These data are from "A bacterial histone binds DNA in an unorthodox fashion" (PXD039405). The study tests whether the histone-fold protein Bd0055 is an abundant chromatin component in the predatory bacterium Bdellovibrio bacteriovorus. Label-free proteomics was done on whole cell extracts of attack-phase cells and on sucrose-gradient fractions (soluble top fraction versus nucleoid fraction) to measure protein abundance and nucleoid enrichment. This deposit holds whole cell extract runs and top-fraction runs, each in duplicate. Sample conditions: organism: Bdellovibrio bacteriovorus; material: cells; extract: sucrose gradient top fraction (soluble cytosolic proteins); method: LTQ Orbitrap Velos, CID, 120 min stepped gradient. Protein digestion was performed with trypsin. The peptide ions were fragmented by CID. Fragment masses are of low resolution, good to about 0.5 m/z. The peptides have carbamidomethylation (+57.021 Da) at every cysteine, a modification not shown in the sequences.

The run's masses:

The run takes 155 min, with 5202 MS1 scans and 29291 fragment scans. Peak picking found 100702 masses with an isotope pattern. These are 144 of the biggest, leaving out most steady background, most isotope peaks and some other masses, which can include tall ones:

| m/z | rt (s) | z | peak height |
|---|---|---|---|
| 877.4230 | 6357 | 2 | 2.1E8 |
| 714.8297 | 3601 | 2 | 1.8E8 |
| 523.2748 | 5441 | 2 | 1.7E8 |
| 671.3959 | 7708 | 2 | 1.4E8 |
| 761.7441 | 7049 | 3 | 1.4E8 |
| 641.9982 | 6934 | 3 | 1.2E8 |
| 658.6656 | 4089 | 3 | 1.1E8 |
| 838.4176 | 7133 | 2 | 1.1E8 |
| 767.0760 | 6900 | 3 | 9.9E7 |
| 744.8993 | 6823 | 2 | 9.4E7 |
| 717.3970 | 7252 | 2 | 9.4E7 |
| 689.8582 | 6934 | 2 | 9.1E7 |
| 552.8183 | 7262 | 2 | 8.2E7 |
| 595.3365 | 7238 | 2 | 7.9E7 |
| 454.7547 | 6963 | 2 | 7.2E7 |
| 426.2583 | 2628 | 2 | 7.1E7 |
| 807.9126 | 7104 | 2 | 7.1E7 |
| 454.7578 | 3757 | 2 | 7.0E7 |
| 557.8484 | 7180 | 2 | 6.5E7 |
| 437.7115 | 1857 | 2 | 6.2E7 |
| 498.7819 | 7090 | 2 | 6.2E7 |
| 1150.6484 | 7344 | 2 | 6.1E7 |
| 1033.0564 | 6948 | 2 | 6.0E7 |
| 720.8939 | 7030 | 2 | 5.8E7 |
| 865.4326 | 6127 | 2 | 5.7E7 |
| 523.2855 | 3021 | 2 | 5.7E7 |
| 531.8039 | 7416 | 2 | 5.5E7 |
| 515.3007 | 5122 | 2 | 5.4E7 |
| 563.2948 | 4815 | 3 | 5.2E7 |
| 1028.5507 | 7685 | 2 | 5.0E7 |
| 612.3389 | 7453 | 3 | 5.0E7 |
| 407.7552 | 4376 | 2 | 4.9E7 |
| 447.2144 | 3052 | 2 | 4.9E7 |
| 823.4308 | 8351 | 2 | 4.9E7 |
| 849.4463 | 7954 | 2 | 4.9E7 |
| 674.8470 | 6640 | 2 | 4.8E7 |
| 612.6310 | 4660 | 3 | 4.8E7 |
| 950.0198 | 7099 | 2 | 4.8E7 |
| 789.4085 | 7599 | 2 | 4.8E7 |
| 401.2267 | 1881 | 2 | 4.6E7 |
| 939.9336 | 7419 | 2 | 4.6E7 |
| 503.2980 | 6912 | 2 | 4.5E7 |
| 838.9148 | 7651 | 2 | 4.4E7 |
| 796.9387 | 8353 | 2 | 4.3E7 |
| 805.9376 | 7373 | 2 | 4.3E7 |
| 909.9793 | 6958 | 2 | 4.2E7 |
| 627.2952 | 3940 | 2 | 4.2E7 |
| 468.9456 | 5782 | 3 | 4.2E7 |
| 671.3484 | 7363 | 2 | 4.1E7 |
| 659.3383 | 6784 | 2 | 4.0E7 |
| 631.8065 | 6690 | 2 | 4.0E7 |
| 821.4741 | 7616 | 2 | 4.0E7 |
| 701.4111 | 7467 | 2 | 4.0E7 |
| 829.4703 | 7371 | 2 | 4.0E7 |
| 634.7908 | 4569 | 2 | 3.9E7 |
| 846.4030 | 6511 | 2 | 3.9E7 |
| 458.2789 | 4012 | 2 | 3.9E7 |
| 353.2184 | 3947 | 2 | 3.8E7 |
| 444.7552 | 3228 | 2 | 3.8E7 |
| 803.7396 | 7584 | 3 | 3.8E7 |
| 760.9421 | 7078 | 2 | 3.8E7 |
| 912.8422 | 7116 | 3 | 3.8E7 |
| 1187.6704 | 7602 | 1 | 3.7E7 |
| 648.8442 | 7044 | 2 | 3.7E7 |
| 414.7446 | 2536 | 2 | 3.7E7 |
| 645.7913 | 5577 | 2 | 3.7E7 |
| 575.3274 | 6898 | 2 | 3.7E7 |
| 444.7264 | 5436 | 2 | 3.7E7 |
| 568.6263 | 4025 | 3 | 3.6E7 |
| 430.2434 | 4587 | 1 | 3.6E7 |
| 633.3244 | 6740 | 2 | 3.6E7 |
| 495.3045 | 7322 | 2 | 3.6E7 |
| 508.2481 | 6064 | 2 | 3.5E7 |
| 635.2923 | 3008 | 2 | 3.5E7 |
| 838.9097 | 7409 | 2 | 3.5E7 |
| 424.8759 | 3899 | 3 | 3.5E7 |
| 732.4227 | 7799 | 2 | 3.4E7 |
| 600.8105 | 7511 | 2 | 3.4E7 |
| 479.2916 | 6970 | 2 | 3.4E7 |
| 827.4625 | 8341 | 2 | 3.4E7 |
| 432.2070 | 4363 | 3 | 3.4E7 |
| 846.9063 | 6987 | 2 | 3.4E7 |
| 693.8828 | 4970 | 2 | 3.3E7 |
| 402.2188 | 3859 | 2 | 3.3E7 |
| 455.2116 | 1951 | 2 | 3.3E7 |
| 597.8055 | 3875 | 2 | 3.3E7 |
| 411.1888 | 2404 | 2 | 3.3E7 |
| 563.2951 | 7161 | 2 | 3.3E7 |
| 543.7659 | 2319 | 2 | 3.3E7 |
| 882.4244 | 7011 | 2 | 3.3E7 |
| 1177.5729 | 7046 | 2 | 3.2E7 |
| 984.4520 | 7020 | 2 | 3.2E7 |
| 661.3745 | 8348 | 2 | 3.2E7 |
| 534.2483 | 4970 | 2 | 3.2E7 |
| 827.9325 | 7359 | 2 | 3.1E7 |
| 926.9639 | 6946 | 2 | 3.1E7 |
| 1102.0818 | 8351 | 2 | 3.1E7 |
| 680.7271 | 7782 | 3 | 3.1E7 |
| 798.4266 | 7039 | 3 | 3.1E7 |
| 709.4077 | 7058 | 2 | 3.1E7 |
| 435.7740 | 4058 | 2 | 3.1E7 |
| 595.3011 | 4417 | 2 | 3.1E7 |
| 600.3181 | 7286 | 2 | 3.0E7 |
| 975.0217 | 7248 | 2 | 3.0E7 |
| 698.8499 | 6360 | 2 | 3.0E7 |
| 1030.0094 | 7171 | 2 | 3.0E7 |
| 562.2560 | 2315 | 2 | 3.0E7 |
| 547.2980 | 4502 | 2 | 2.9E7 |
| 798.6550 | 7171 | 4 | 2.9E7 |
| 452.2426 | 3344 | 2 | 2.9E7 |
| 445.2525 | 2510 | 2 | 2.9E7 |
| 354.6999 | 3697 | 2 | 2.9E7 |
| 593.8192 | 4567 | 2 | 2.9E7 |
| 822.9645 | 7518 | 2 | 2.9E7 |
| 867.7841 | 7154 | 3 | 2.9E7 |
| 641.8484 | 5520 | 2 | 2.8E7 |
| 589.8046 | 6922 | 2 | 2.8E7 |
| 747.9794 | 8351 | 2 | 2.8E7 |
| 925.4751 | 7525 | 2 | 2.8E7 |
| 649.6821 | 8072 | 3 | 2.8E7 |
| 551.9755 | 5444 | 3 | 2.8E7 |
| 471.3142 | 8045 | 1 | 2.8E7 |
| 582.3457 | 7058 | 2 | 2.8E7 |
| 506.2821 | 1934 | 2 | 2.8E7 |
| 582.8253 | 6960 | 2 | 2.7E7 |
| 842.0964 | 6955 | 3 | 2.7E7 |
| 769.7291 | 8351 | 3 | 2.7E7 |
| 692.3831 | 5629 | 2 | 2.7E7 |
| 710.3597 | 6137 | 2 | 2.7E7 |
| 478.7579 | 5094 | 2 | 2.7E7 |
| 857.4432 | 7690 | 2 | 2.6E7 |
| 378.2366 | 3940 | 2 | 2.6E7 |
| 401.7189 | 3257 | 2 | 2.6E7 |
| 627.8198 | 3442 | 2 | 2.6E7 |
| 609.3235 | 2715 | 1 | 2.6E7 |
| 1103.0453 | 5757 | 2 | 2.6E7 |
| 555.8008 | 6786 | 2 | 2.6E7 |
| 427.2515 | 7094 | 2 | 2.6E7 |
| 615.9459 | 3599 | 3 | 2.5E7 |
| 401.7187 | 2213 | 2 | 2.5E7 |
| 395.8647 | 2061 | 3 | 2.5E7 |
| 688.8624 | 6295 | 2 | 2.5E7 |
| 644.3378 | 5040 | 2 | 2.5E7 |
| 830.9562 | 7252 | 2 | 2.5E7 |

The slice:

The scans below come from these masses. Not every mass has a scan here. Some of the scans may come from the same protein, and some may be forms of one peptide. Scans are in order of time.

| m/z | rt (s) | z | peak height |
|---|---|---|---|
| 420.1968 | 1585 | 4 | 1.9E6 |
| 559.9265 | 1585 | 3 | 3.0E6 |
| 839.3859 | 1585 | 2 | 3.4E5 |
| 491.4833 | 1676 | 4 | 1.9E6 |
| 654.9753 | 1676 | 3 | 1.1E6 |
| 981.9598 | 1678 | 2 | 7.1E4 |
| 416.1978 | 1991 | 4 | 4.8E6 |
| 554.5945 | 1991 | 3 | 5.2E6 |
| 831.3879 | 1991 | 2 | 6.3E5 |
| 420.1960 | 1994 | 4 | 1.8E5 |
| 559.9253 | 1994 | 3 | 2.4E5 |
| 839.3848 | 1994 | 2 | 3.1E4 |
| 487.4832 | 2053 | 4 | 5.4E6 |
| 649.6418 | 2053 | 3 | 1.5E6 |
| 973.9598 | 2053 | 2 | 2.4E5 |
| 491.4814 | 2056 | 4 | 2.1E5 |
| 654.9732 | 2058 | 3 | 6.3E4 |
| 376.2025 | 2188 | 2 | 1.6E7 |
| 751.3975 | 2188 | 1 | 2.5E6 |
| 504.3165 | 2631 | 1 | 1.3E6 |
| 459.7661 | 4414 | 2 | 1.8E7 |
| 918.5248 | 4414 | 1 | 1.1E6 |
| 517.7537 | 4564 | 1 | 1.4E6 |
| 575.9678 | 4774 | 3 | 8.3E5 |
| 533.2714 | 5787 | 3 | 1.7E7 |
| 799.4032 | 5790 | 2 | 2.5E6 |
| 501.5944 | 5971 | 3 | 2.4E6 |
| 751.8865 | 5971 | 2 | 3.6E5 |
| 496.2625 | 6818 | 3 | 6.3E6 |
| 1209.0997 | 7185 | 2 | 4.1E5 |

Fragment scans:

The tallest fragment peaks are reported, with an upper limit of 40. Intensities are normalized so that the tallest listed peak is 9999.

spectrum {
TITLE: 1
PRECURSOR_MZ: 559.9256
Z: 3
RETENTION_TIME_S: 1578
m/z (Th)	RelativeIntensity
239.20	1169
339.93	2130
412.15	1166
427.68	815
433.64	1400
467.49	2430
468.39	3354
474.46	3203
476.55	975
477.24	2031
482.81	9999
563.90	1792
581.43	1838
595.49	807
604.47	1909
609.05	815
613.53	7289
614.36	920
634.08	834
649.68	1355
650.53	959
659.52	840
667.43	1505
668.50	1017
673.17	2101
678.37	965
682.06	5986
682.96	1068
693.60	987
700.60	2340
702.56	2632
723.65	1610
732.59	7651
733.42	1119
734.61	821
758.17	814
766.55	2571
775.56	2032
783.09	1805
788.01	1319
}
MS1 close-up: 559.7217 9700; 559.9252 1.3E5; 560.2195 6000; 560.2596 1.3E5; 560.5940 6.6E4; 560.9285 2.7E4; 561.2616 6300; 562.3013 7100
Assigned peaks: 412.15 [y3 +HQK], 678.37 [y5 +HE], 563.90 [y9^2], 613.53 [y10^2 +V], 682.06 [y11^2 +H], 732.59 [y12^2 +T], 783.09 [y13^2 +T], 667.43 [b6], 634.08 [b11^2], 702.56 [b12^2 +H], 766.55 [b13^2 +Q]
Peptide: LTTHVDAM[Oxidation]DHEHQK
Reliability: 99%
From: Hemerythrin-like domain-containing protein (Bd3532, Q6MHK9)

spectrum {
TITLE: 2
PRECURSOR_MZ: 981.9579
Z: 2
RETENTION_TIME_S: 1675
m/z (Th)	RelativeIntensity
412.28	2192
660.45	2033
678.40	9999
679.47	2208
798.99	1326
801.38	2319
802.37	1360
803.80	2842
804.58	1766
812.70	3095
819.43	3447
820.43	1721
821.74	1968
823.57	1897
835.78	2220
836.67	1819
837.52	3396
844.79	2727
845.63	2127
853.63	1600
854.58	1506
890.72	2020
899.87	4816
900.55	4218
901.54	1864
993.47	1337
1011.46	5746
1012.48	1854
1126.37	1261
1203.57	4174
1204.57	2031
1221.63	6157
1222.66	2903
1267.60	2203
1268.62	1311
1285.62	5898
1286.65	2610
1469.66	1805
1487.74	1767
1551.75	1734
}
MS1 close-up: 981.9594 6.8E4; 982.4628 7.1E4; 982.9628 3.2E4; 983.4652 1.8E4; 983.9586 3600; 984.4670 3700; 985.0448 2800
Assigned peaks: 412.28 [y3 +HQK], 678.40 [y5 +HE], 1011.46 [y8 +AM[Oxidation]D], 1126.37 [y9 +D], 837.52 [b7], 1285.62 [b11], 1551.75 [b13 +HE], 660.45 [y5-18], 993.47 [y8-18], 819.43 [b7-18], 1267.60 [b11-18], 679.47 [y5 13C], 1012.48 [y8 13C], 1286.65 [b11 13C]
Peptide: ERLTTHVDAM[Oxidation]DHEHQK
Reliability: 90%
From: Hemerythrin-like domain-containing protein (Bd3532, Q6MHK9)

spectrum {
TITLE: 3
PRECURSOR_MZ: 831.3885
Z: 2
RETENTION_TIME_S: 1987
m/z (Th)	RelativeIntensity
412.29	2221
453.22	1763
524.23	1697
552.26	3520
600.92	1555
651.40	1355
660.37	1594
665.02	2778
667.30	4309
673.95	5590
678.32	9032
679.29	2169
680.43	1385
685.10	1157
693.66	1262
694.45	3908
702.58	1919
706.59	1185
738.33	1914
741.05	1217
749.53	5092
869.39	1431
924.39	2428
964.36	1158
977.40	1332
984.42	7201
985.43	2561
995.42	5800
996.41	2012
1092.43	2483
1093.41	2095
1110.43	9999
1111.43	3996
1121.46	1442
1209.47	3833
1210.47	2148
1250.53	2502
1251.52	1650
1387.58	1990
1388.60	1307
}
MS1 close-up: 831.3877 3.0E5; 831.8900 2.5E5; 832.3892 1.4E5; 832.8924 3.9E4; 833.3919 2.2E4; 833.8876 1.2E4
Relative to scan 1, the neutral mass is about 15.99 Da lighter. Shared peaks include scan 1's b6, y3 and y5. Moved by the same mass, divided by the ion's charge: scan 1's b12^2 to 694.45, y11^2 to 673.95.
Assigned peaks: 412.29 [y3 +HQK], 678.32 [y5 +HE], 924.39 [y7 +MD], 995.42 [y8 +A], 1110.43 [y9 +D], 1209.47 [y10 +V], 673.95 [y11^2 +H], 453.22 [b4], 552.26 [b5 +V], 667.30 [b6 +D], 738.33 [b7 +A], 869.39 [b8 +M], 984.42 [b9 +D], 1121.46 [b10 +H], 1250.53 [b11 +E], 1387.58 [b12 +H], 694.45 [b12^2], 660.37 [y5-18], 977.40 [y8-18], 1092.43 [y9-18], 524.23 [y4-17 or a5], 679.29 [y5 13C], 985.43 [b9 13C], 996.41 [y8 13C], 1111.43 [y9 13C], 1210.47 [y10 13C], 1251.52 [b11 13C], 1388.60 [b12 13C]
Peptide: LTTHVDAMDHEHQK
Reliability: 99%
From: Hemerythrin-like domain-containing protein (Bd3532, Q6MHK9)

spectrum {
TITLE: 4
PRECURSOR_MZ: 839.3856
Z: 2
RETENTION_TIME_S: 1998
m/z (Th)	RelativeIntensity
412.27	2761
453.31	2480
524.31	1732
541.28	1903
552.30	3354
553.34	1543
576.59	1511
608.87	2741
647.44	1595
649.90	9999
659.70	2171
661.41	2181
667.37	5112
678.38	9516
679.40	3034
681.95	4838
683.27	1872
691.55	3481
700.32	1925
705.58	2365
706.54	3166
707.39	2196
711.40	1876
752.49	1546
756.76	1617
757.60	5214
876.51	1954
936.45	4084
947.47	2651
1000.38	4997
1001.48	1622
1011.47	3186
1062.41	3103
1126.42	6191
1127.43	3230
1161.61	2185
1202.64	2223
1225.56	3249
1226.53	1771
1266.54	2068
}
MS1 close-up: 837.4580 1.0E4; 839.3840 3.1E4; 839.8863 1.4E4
The same neutral mass as scan 1, in a different charge state, but 7 min later. Shared peaks include scan 1's b6, y3, y5 and y11^2.
Assigned peaks: 412.27 [y3 +HQK], 541.28 [y4 +E], 678.38 [y5 +H], 1011.47 [y8 +AM[Oxidation]D], 1126.42 [y9 +D], 1225.56 [y10 +V], 681.95 [y11^2 +H], 453.31 [b4], 552.30 [b5 +V], 667.37 [b6 +D], 1000.38 [b9 +AM[Oxidation]D], 1266.54 [b11 +HE], 661.41 [y5-17], 524.31 [a5 or y4-17], 553.34 [b5 13C], 679.40 [y5 13C], 1001.48 [b9 13C], 1127.43 [y9 13C], 1226.53 [y10 13C]
Peptide: LTTHVDAM[Oxidation]DHEHQK
Reliability: 99%
From: Hemerythrin-like domain-containing protein (Bd3532, Q6MHK9)

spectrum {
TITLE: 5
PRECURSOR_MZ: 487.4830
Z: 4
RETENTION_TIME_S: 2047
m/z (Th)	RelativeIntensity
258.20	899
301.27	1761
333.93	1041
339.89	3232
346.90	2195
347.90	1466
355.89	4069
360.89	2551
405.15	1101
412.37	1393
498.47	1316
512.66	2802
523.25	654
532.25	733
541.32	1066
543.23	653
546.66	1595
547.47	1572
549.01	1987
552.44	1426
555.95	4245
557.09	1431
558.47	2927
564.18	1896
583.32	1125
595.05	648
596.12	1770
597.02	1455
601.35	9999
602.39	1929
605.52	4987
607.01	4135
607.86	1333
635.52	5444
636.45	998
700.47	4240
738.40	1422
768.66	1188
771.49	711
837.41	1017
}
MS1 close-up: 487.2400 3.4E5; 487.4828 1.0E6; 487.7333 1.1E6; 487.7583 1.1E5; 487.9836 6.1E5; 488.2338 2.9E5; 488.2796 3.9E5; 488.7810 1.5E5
Compared with scan 3, the neutral mass is about 285.14 Da heavier. Recurring here: scan 3's y3. Shifted by that mass: that scan's b4 to 738.40 (b6 here), b5 to 837.41 (b7 here).
Assigned peaks: 412.37 [y3 +HQK], 541.32 [y4 +E], 339.89 [y5^2 +H], 498.47 [y8^2 +AMD], 555.95 [y9^2 +D], 605.52 [y10^2 +V], 607.01 [y15^3], 601.35 [b5], 301.27 [b5^2], 738.40 [b6 +H], 837.41 [b7 +V], 635.52 [b11^2], 768.66 [b13^2 +HE], 558.47 [b14^3 +H], 523.25 [y4-18], 583.32 [b5-18], 258.20 [a2 or y2-17], 512.66 [b9^2 or b13^3], 602.39 [b5 13C]
Peptide: ERLTTHVDAMDHEHQK
Reliability: 99%
From: Hemerythrin-like domain-containing protein (Bd3532, Q6MHK9)

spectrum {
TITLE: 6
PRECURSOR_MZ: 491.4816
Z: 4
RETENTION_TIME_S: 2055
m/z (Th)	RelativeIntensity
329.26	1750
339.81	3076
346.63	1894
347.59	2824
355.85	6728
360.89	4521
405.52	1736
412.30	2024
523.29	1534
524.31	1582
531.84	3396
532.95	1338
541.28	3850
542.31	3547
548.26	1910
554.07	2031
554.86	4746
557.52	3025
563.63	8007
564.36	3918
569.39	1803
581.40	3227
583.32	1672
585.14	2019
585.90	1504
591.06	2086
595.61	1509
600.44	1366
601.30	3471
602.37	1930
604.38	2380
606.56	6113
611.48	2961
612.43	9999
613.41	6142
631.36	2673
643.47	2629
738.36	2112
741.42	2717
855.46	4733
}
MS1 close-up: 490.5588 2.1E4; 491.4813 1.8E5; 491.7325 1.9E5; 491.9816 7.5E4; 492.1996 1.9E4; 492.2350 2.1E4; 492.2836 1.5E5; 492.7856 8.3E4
Relative to scan 5, this peptide measures about 15.99 Da heavier. Recurring here: scan 5's b5, b6, y3, y4 and y5^2. Shifted by that mass, divided by the ion's charge: scan 5's b11^2 to 643.47.
Assigned peaks: 412.30 [y3 +HQK], 541.28 [y4 +E], 339.81 [y5^2 +H], 601.30 [b5], 738.36 [b6 +H], 643.47 [b11^2], 606.56 [b15^3], 523.29 [y4-18], 524.31 [y4-17], 583.32 [b5-18], 563.63 [y9^2 or b14^3]
Peptide: ERLTTHVDAM[Oxidation]DHEHQK
Reliability: 99%
From: Hemerythrin-like domain-containing protein (Bd3532, Q6MHK9)

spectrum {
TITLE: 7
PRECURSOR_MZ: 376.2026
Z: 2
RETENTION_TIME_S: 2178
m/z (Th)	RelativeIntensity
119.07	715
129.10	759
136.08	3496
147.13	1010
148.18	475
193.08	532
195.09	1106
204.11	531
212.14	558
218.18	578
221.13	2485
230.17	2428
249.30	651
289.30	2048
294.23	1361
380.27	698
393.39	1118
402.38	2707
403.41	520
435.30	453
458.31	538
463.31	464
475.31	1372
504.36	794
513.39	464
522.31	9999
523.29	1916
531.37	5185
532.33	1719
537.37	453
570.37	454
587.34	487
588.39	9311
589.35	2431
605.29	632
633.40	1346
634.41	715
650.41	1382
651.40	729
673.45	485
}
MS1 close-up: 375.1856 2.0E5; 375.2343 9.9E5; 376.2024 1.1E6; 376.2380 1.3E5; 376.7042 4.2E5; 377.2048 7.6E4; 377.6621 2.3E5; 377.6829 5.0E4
Assigned peaks: 147.13 [y1 +K], 218.18 [y2 +A], 289.30 [y3 +A], 402.38 [y4 +I], 531.37 [y5 +E], 588.39 [y6 +G], 221.13 [b2 +YG], 463.31 [b4 +EI], 605.29 [b6 +AA], 129.10 [y1-18], 513.39 [y5-18], 570.37 [y6-18], 587.34 [b6-18], 193.08 [a2], 435.30 [a4], 403.41 [y4 13C], 532.33 [y5 13C], 589.35 [y6 13C]
Peptide: YGEIAAK
Reliability: 99%
From: Hemerythrin-like domain-containing protein (Bd3532, Q6MHK9)

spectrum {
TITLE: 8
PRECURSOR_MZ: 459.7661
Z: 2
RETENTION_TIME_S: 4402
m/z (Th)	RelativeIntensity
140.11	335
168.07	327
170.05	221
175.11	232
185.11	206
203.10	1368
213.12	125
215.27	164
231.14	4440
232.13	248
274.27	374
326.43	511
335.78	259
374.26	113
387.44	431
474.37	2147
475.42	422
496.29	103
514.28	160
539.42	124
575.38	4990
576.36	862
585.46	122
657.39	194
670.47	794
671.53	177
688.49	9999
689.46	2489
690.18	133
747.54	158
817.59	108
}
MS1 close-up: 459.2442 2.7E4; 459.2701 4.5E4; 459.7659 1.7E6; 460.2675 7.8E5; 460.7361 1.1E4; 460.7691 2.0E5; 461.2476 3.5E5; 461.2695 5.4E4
Assigned peaks: 175.11 [y1 +R], 274.27 [y2 +V], 387.44 [y3 +I], 474.37 [y4 +S], 575.38 [y5 +T], 688.49 [y6 +L], 231.14 [b2 +TE], 670.47 [y6-18], 335.78 [y6-18^2], 213.12 [b2-18], 514.28 [b5-18], 203.10 [a2], 475.42 [y4 13C], 576.36 [y5 13C], 689.46 [y6 13C]
Peptide: TELTSIVR
Reliability: 99%
From: Hemerythrin-like domain-containing protein (Bd3532, Q6MHK9)

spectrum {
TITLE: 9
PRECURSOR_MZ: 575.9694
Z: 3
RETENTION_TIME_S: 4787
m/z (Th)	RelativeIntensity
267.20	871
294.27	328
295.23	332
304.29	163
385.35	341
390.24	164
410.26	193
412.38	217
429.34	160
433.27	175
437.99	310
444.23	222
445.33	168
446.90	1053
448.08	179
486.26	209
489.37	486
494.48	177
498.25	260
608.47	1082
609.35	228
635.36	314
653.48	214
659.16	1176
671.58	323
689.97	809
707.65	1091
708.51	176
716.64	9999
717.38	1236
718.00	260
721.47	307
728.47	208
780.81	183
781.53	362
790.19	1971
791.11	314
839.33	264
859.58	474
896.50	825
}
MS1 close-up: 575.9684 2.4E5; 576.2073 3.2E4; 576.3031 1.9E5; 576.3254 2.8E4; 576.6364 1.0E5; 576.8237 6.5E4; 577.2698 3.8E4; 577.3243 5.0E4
Assigned peaks: 412.38 [y3 +HKK], 653.48 [y6 +AAV], 659.16 [y12^2], 716.64 [y13^2 +D], 790.19 [y14^2 +F], 295.23 [b2 +FF], 635.36 [y6-18], 707.65 [y13-18^2], 717.38 [b13-18^2], 267.20 [a2], 608.47 [y11^2 or b11^2]
Peptide: FFDTLAYSQAAVHKK
Reliability: 99%
From: Hemerythrin-like domain-containing protein (Bd3532, Q6MHK9)

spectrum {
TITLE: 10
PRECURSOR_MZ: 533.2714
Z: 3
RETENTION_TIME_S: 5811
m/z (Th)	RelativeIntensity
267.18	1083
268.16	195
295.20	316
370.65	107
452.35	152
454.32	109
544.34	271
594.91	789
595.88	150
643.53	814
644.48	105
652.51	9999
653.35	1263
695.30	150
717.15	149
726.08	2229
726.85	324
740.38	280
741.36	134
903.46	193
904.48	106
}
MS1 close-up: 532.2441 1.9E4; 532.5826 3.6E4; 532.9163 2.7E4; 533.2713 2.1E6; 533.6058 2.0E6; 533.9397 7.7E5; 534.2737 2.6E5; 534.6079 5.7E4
Against scan 9, the neutral mass is about 128.09 Da lighter. The peaks in common include scan 9's b2. Shifted by that mass, divided by the ion's charge: that scan's y12^2 to 594.91 (y11^2 here), y13^2 to 652.51 (y12^2 here), y14^2 to 726.08 (y13^2 here).
Assigned peaks: 454.32 [y4], 653.35 [y6 +QA], 740.38 [y7 +S], 903.46 [y8 +Y], 544.34 [y10^2 +LA], 594.91 [y11^2 +T], 652.51 [y12^2 +D], 726.08 [y13^2 +F], 295.20 [b2 +FF], 695.30 [b6], 643.53 [y12-18^2], 267.18 [a2 or y2-17], 741.36 [y7 13C], 904.48 [y8 13C]
Peptide: FFDTLAYSQAAVHK
Reliability: 99%
From: Hemerythrin-like domain-containing protein (Bd3532, Q6MHK9)

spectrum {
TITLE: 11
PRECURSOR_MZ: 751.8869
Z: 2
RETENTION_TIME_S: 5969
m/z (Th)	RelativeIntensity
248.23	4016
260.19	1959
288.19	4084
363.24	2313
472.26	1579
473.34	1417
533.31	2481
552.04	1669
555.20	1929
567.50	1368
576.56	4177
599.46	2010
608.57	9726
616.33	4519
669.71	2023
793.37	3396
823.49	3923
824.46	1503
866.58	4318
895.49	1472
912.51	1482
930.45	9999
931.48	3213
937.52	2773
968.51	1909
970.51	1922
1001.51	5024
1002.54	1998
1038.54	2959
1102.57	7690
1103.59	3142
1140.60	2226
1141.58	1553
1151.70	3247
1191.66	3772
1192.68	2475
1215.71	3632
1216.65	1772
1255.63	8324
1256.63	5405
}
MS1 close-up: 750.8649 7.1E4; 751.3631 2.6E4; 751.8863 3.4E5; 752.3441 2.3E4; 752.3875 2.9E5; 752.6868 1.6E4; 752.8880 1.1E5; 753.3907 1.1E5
Assigned peaks: 248.23 [y2 +TK], 363.24 [y3 +D], 533.31 [y5 +GI], 793.37 [y7 +IM[Oxidation]], 930.45 [y8 +H], 1001.51 [y9 +A], 1102.57 [y10 +T], 552.04 [y10^2], 1215.71 [y11 +L], 608.57 [y11^2], 288.19 [b2 +TW], 823.49 [b7], 970.51 [b8 +M[Oxidation]], 1140.60 [b10 +GI], 1255.63 [b11 +D], 912.51 [y8-18], 599.46 [y11-18^2], 555.20 [b5-18], 260.19 [a2], 824.46 [b7 13C], 931.48 [y8 13C], 1002.54 [y9 13C], 1103.59 [y10 13C], 1141.58 [b10 13C], 1216.65 [y11 13C], 1256.63 [b11 13C]
Peptide: TWLTAHIM[Oxidation]GIDTK
Reliability: 99%
From: Hemerythrin-like domain-containing protein (Bd3532, Q6MHK9)

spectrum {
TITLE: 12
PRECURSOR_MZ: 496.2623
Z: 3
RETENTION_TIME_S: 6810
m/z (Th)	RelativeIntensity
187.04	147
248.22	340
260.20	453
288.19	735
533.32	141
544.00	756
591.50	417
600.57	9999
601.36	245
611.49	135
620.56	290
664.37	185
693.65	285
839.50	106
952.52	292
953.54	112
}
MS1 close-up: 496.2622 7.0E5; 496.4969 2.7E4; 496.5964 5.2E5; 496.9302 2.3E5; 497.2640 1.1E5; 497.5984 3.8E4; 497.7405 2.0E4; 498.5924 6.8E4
Against scan 11, this peptide measures about 15.99 Da lighter. The peaks in common include that scan's b2, y2 and y5. Moved by the same mass, divided by the ion's charge: scan 11's y10^2 to 544.00, y11^2 to 600.57.
Assigned peaks: 248.22 [y2 +TK], 533.32 [y5 +GID], 664.37 [y6 +M], 544.00 [y10^2], 600.57 [y11^2 +L], 693.65 [y12^2 +W], 288.19 [b2 +TW], 620.56 [b11^2], 591.50 [y11-18^2], 260.20 [a2]
Peptide: TWLTAHIMGIDTK
Reliability: 99%
From: Hemerythrin-like domain-containing protein (Bd3532, Q6MHK9)

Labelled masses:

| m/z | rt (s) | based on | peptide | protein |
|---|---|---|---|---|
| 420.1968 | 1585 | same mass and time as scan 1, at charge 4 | LTTHVDAM[Oxidation]DHEHQK | Hemerythrin-like domain-containing protein (Q6MHK9) |
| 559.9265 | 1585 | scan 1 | LTTHVDAM[Oxidation]DHEHQK | Hemerythrin-like domain-containing protein (Q6MHK9) |
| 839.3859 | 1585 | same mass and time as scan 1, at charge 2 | LTTHVDAM[Oxidation]DHEHQK | Hemerythrin-like domain-containing protein (Q6MHK9) |
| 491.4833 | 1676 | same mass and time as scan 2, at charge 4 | ERLTTHVDAM[Oxidation]DHEHQK | Hemerythrin-like domain-containing protein (Q6MHK9) |
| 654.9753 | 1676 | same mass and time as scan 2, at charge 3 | ERLTTHVDAM[Oxidation]DHEHQK | Hemerythrin-like domain-containing protein (Q6MHK9) |
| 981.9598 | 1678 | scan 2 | ERLTTHVDAM[Oxidation]DHEHQK | Hemerythrin-like domain-containing protein (Q6MHK9) |
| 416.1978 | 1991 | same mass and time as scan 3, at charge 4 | LTTHVDAMDHEHQK | Hemerythrin-like domain-containing protein (Q6MHK9) |
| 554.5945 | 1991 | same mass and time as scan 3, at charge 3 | LTTHVDAMDHEHQK | Hemerythrin-like domain-containing protein (Q6MHK9) |
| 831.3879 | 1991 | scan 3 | LTTHVDAMDHEHQK | Hemerythrin-like domain-containing protein (Q6MHK9) |
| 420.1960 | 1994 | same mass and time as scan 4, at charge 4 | LTTHVDAM[Oxidation]DHEHQK | Hemerythrin-like domain-containing protein (Q6MHK9) |
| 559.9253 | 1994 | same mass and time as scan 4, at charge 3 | LTTHVDAM[Oxidation]DHEHQK | Hemerythrin-like domain-containing protein (Q6MHK9) |
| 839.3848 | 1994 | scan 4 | LTTHVDAM[Oxidation]DHEHQK | Hemerythrin-like domain-containing protein (Q6MHK9) |
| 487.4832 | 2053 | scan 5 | ERLTTHVDAMDHEHQK | Hemerythrin-like domain-containing protein (Q6MHK9) |
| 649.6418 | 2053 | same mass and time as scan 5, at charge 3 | ERLTTHVDAMDHEHQK | Hemerythrin-like domain-containing protein (Q6MHK9) |
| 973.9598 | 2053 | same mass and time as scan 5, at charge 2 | ERLTTHVDAMDHEHQK | Hemerythrin-like domain-containing protein (Q6MHK9) |
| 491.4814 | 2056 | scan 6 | ERLTTHVDAM[Oxidation]DHEHQK | Hemerythrin-like domain-containing protein (Q6MHK9) |
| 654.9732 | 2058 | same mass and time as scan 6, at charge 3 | ERLTTHVDAM[Oxidation]DHEHQK | Hemerythrin-like domain-containing protein (Q6MHK9) |
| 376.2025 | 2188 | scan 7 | YGEIAAK | Hemerythrin-like domain-containing protein (Q6MHK9) |
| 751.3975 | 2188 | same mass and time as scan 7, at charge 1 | YGEIAAK | Hemerythrin-like domain-containing protein (Q6MHK9) |
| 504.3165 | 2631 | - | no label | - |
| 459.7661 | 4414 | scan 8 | TELTSIVR | Hemerythrin-like domain-containing protein (Q6MHK9) |
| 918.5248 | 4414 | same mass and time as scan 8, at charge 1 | TELTSIVR | Hemerythrin-like domain-containing protein (Q6MHK9) |
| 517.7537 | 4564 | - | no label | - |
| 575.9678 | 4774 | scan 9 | FFDTLAYSQAAVHKK | Hemerythrin-like domain-containing protein (Q6MHK9) |
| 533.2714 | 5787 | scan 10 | FFDTLAYSQAAVHK | Hemerythrin-like domain-containing protein (Q6MHK9) |
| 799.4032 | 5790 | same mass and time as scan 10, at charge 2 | FFDTLAYSQAAVHK | Hemerythrin-like domain-containing protein (Q6MHK9) |
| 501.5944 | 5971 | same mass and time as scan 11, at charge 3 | TWLTAHIM[Oxidation]GIDTK | Hemerythrin-like domain-containing protein (Q6MHK9) |
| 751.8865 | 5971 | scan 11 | TWLTAHIM[Oxidation]GIDTK | Hemerythrin-like domain-containing protein (Q6MHK9) |
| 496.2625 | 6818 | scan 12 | TWLTAHIMGIDTK | Hemerythrin-like domain-containing protein (Q6MHK9) |
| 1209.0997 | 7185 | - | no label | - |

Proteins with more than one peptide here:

- Scans 1, 2, 3, 4, 5, 6, 7, 8, 9, 10, 11 and 12: 7 peptides of Hemerythrin-like domain-containing protein (Bd3532, Q6MHK9). These scans cover residues 11-26, 45-52, 68-82 and 114-133 of its 136 residues.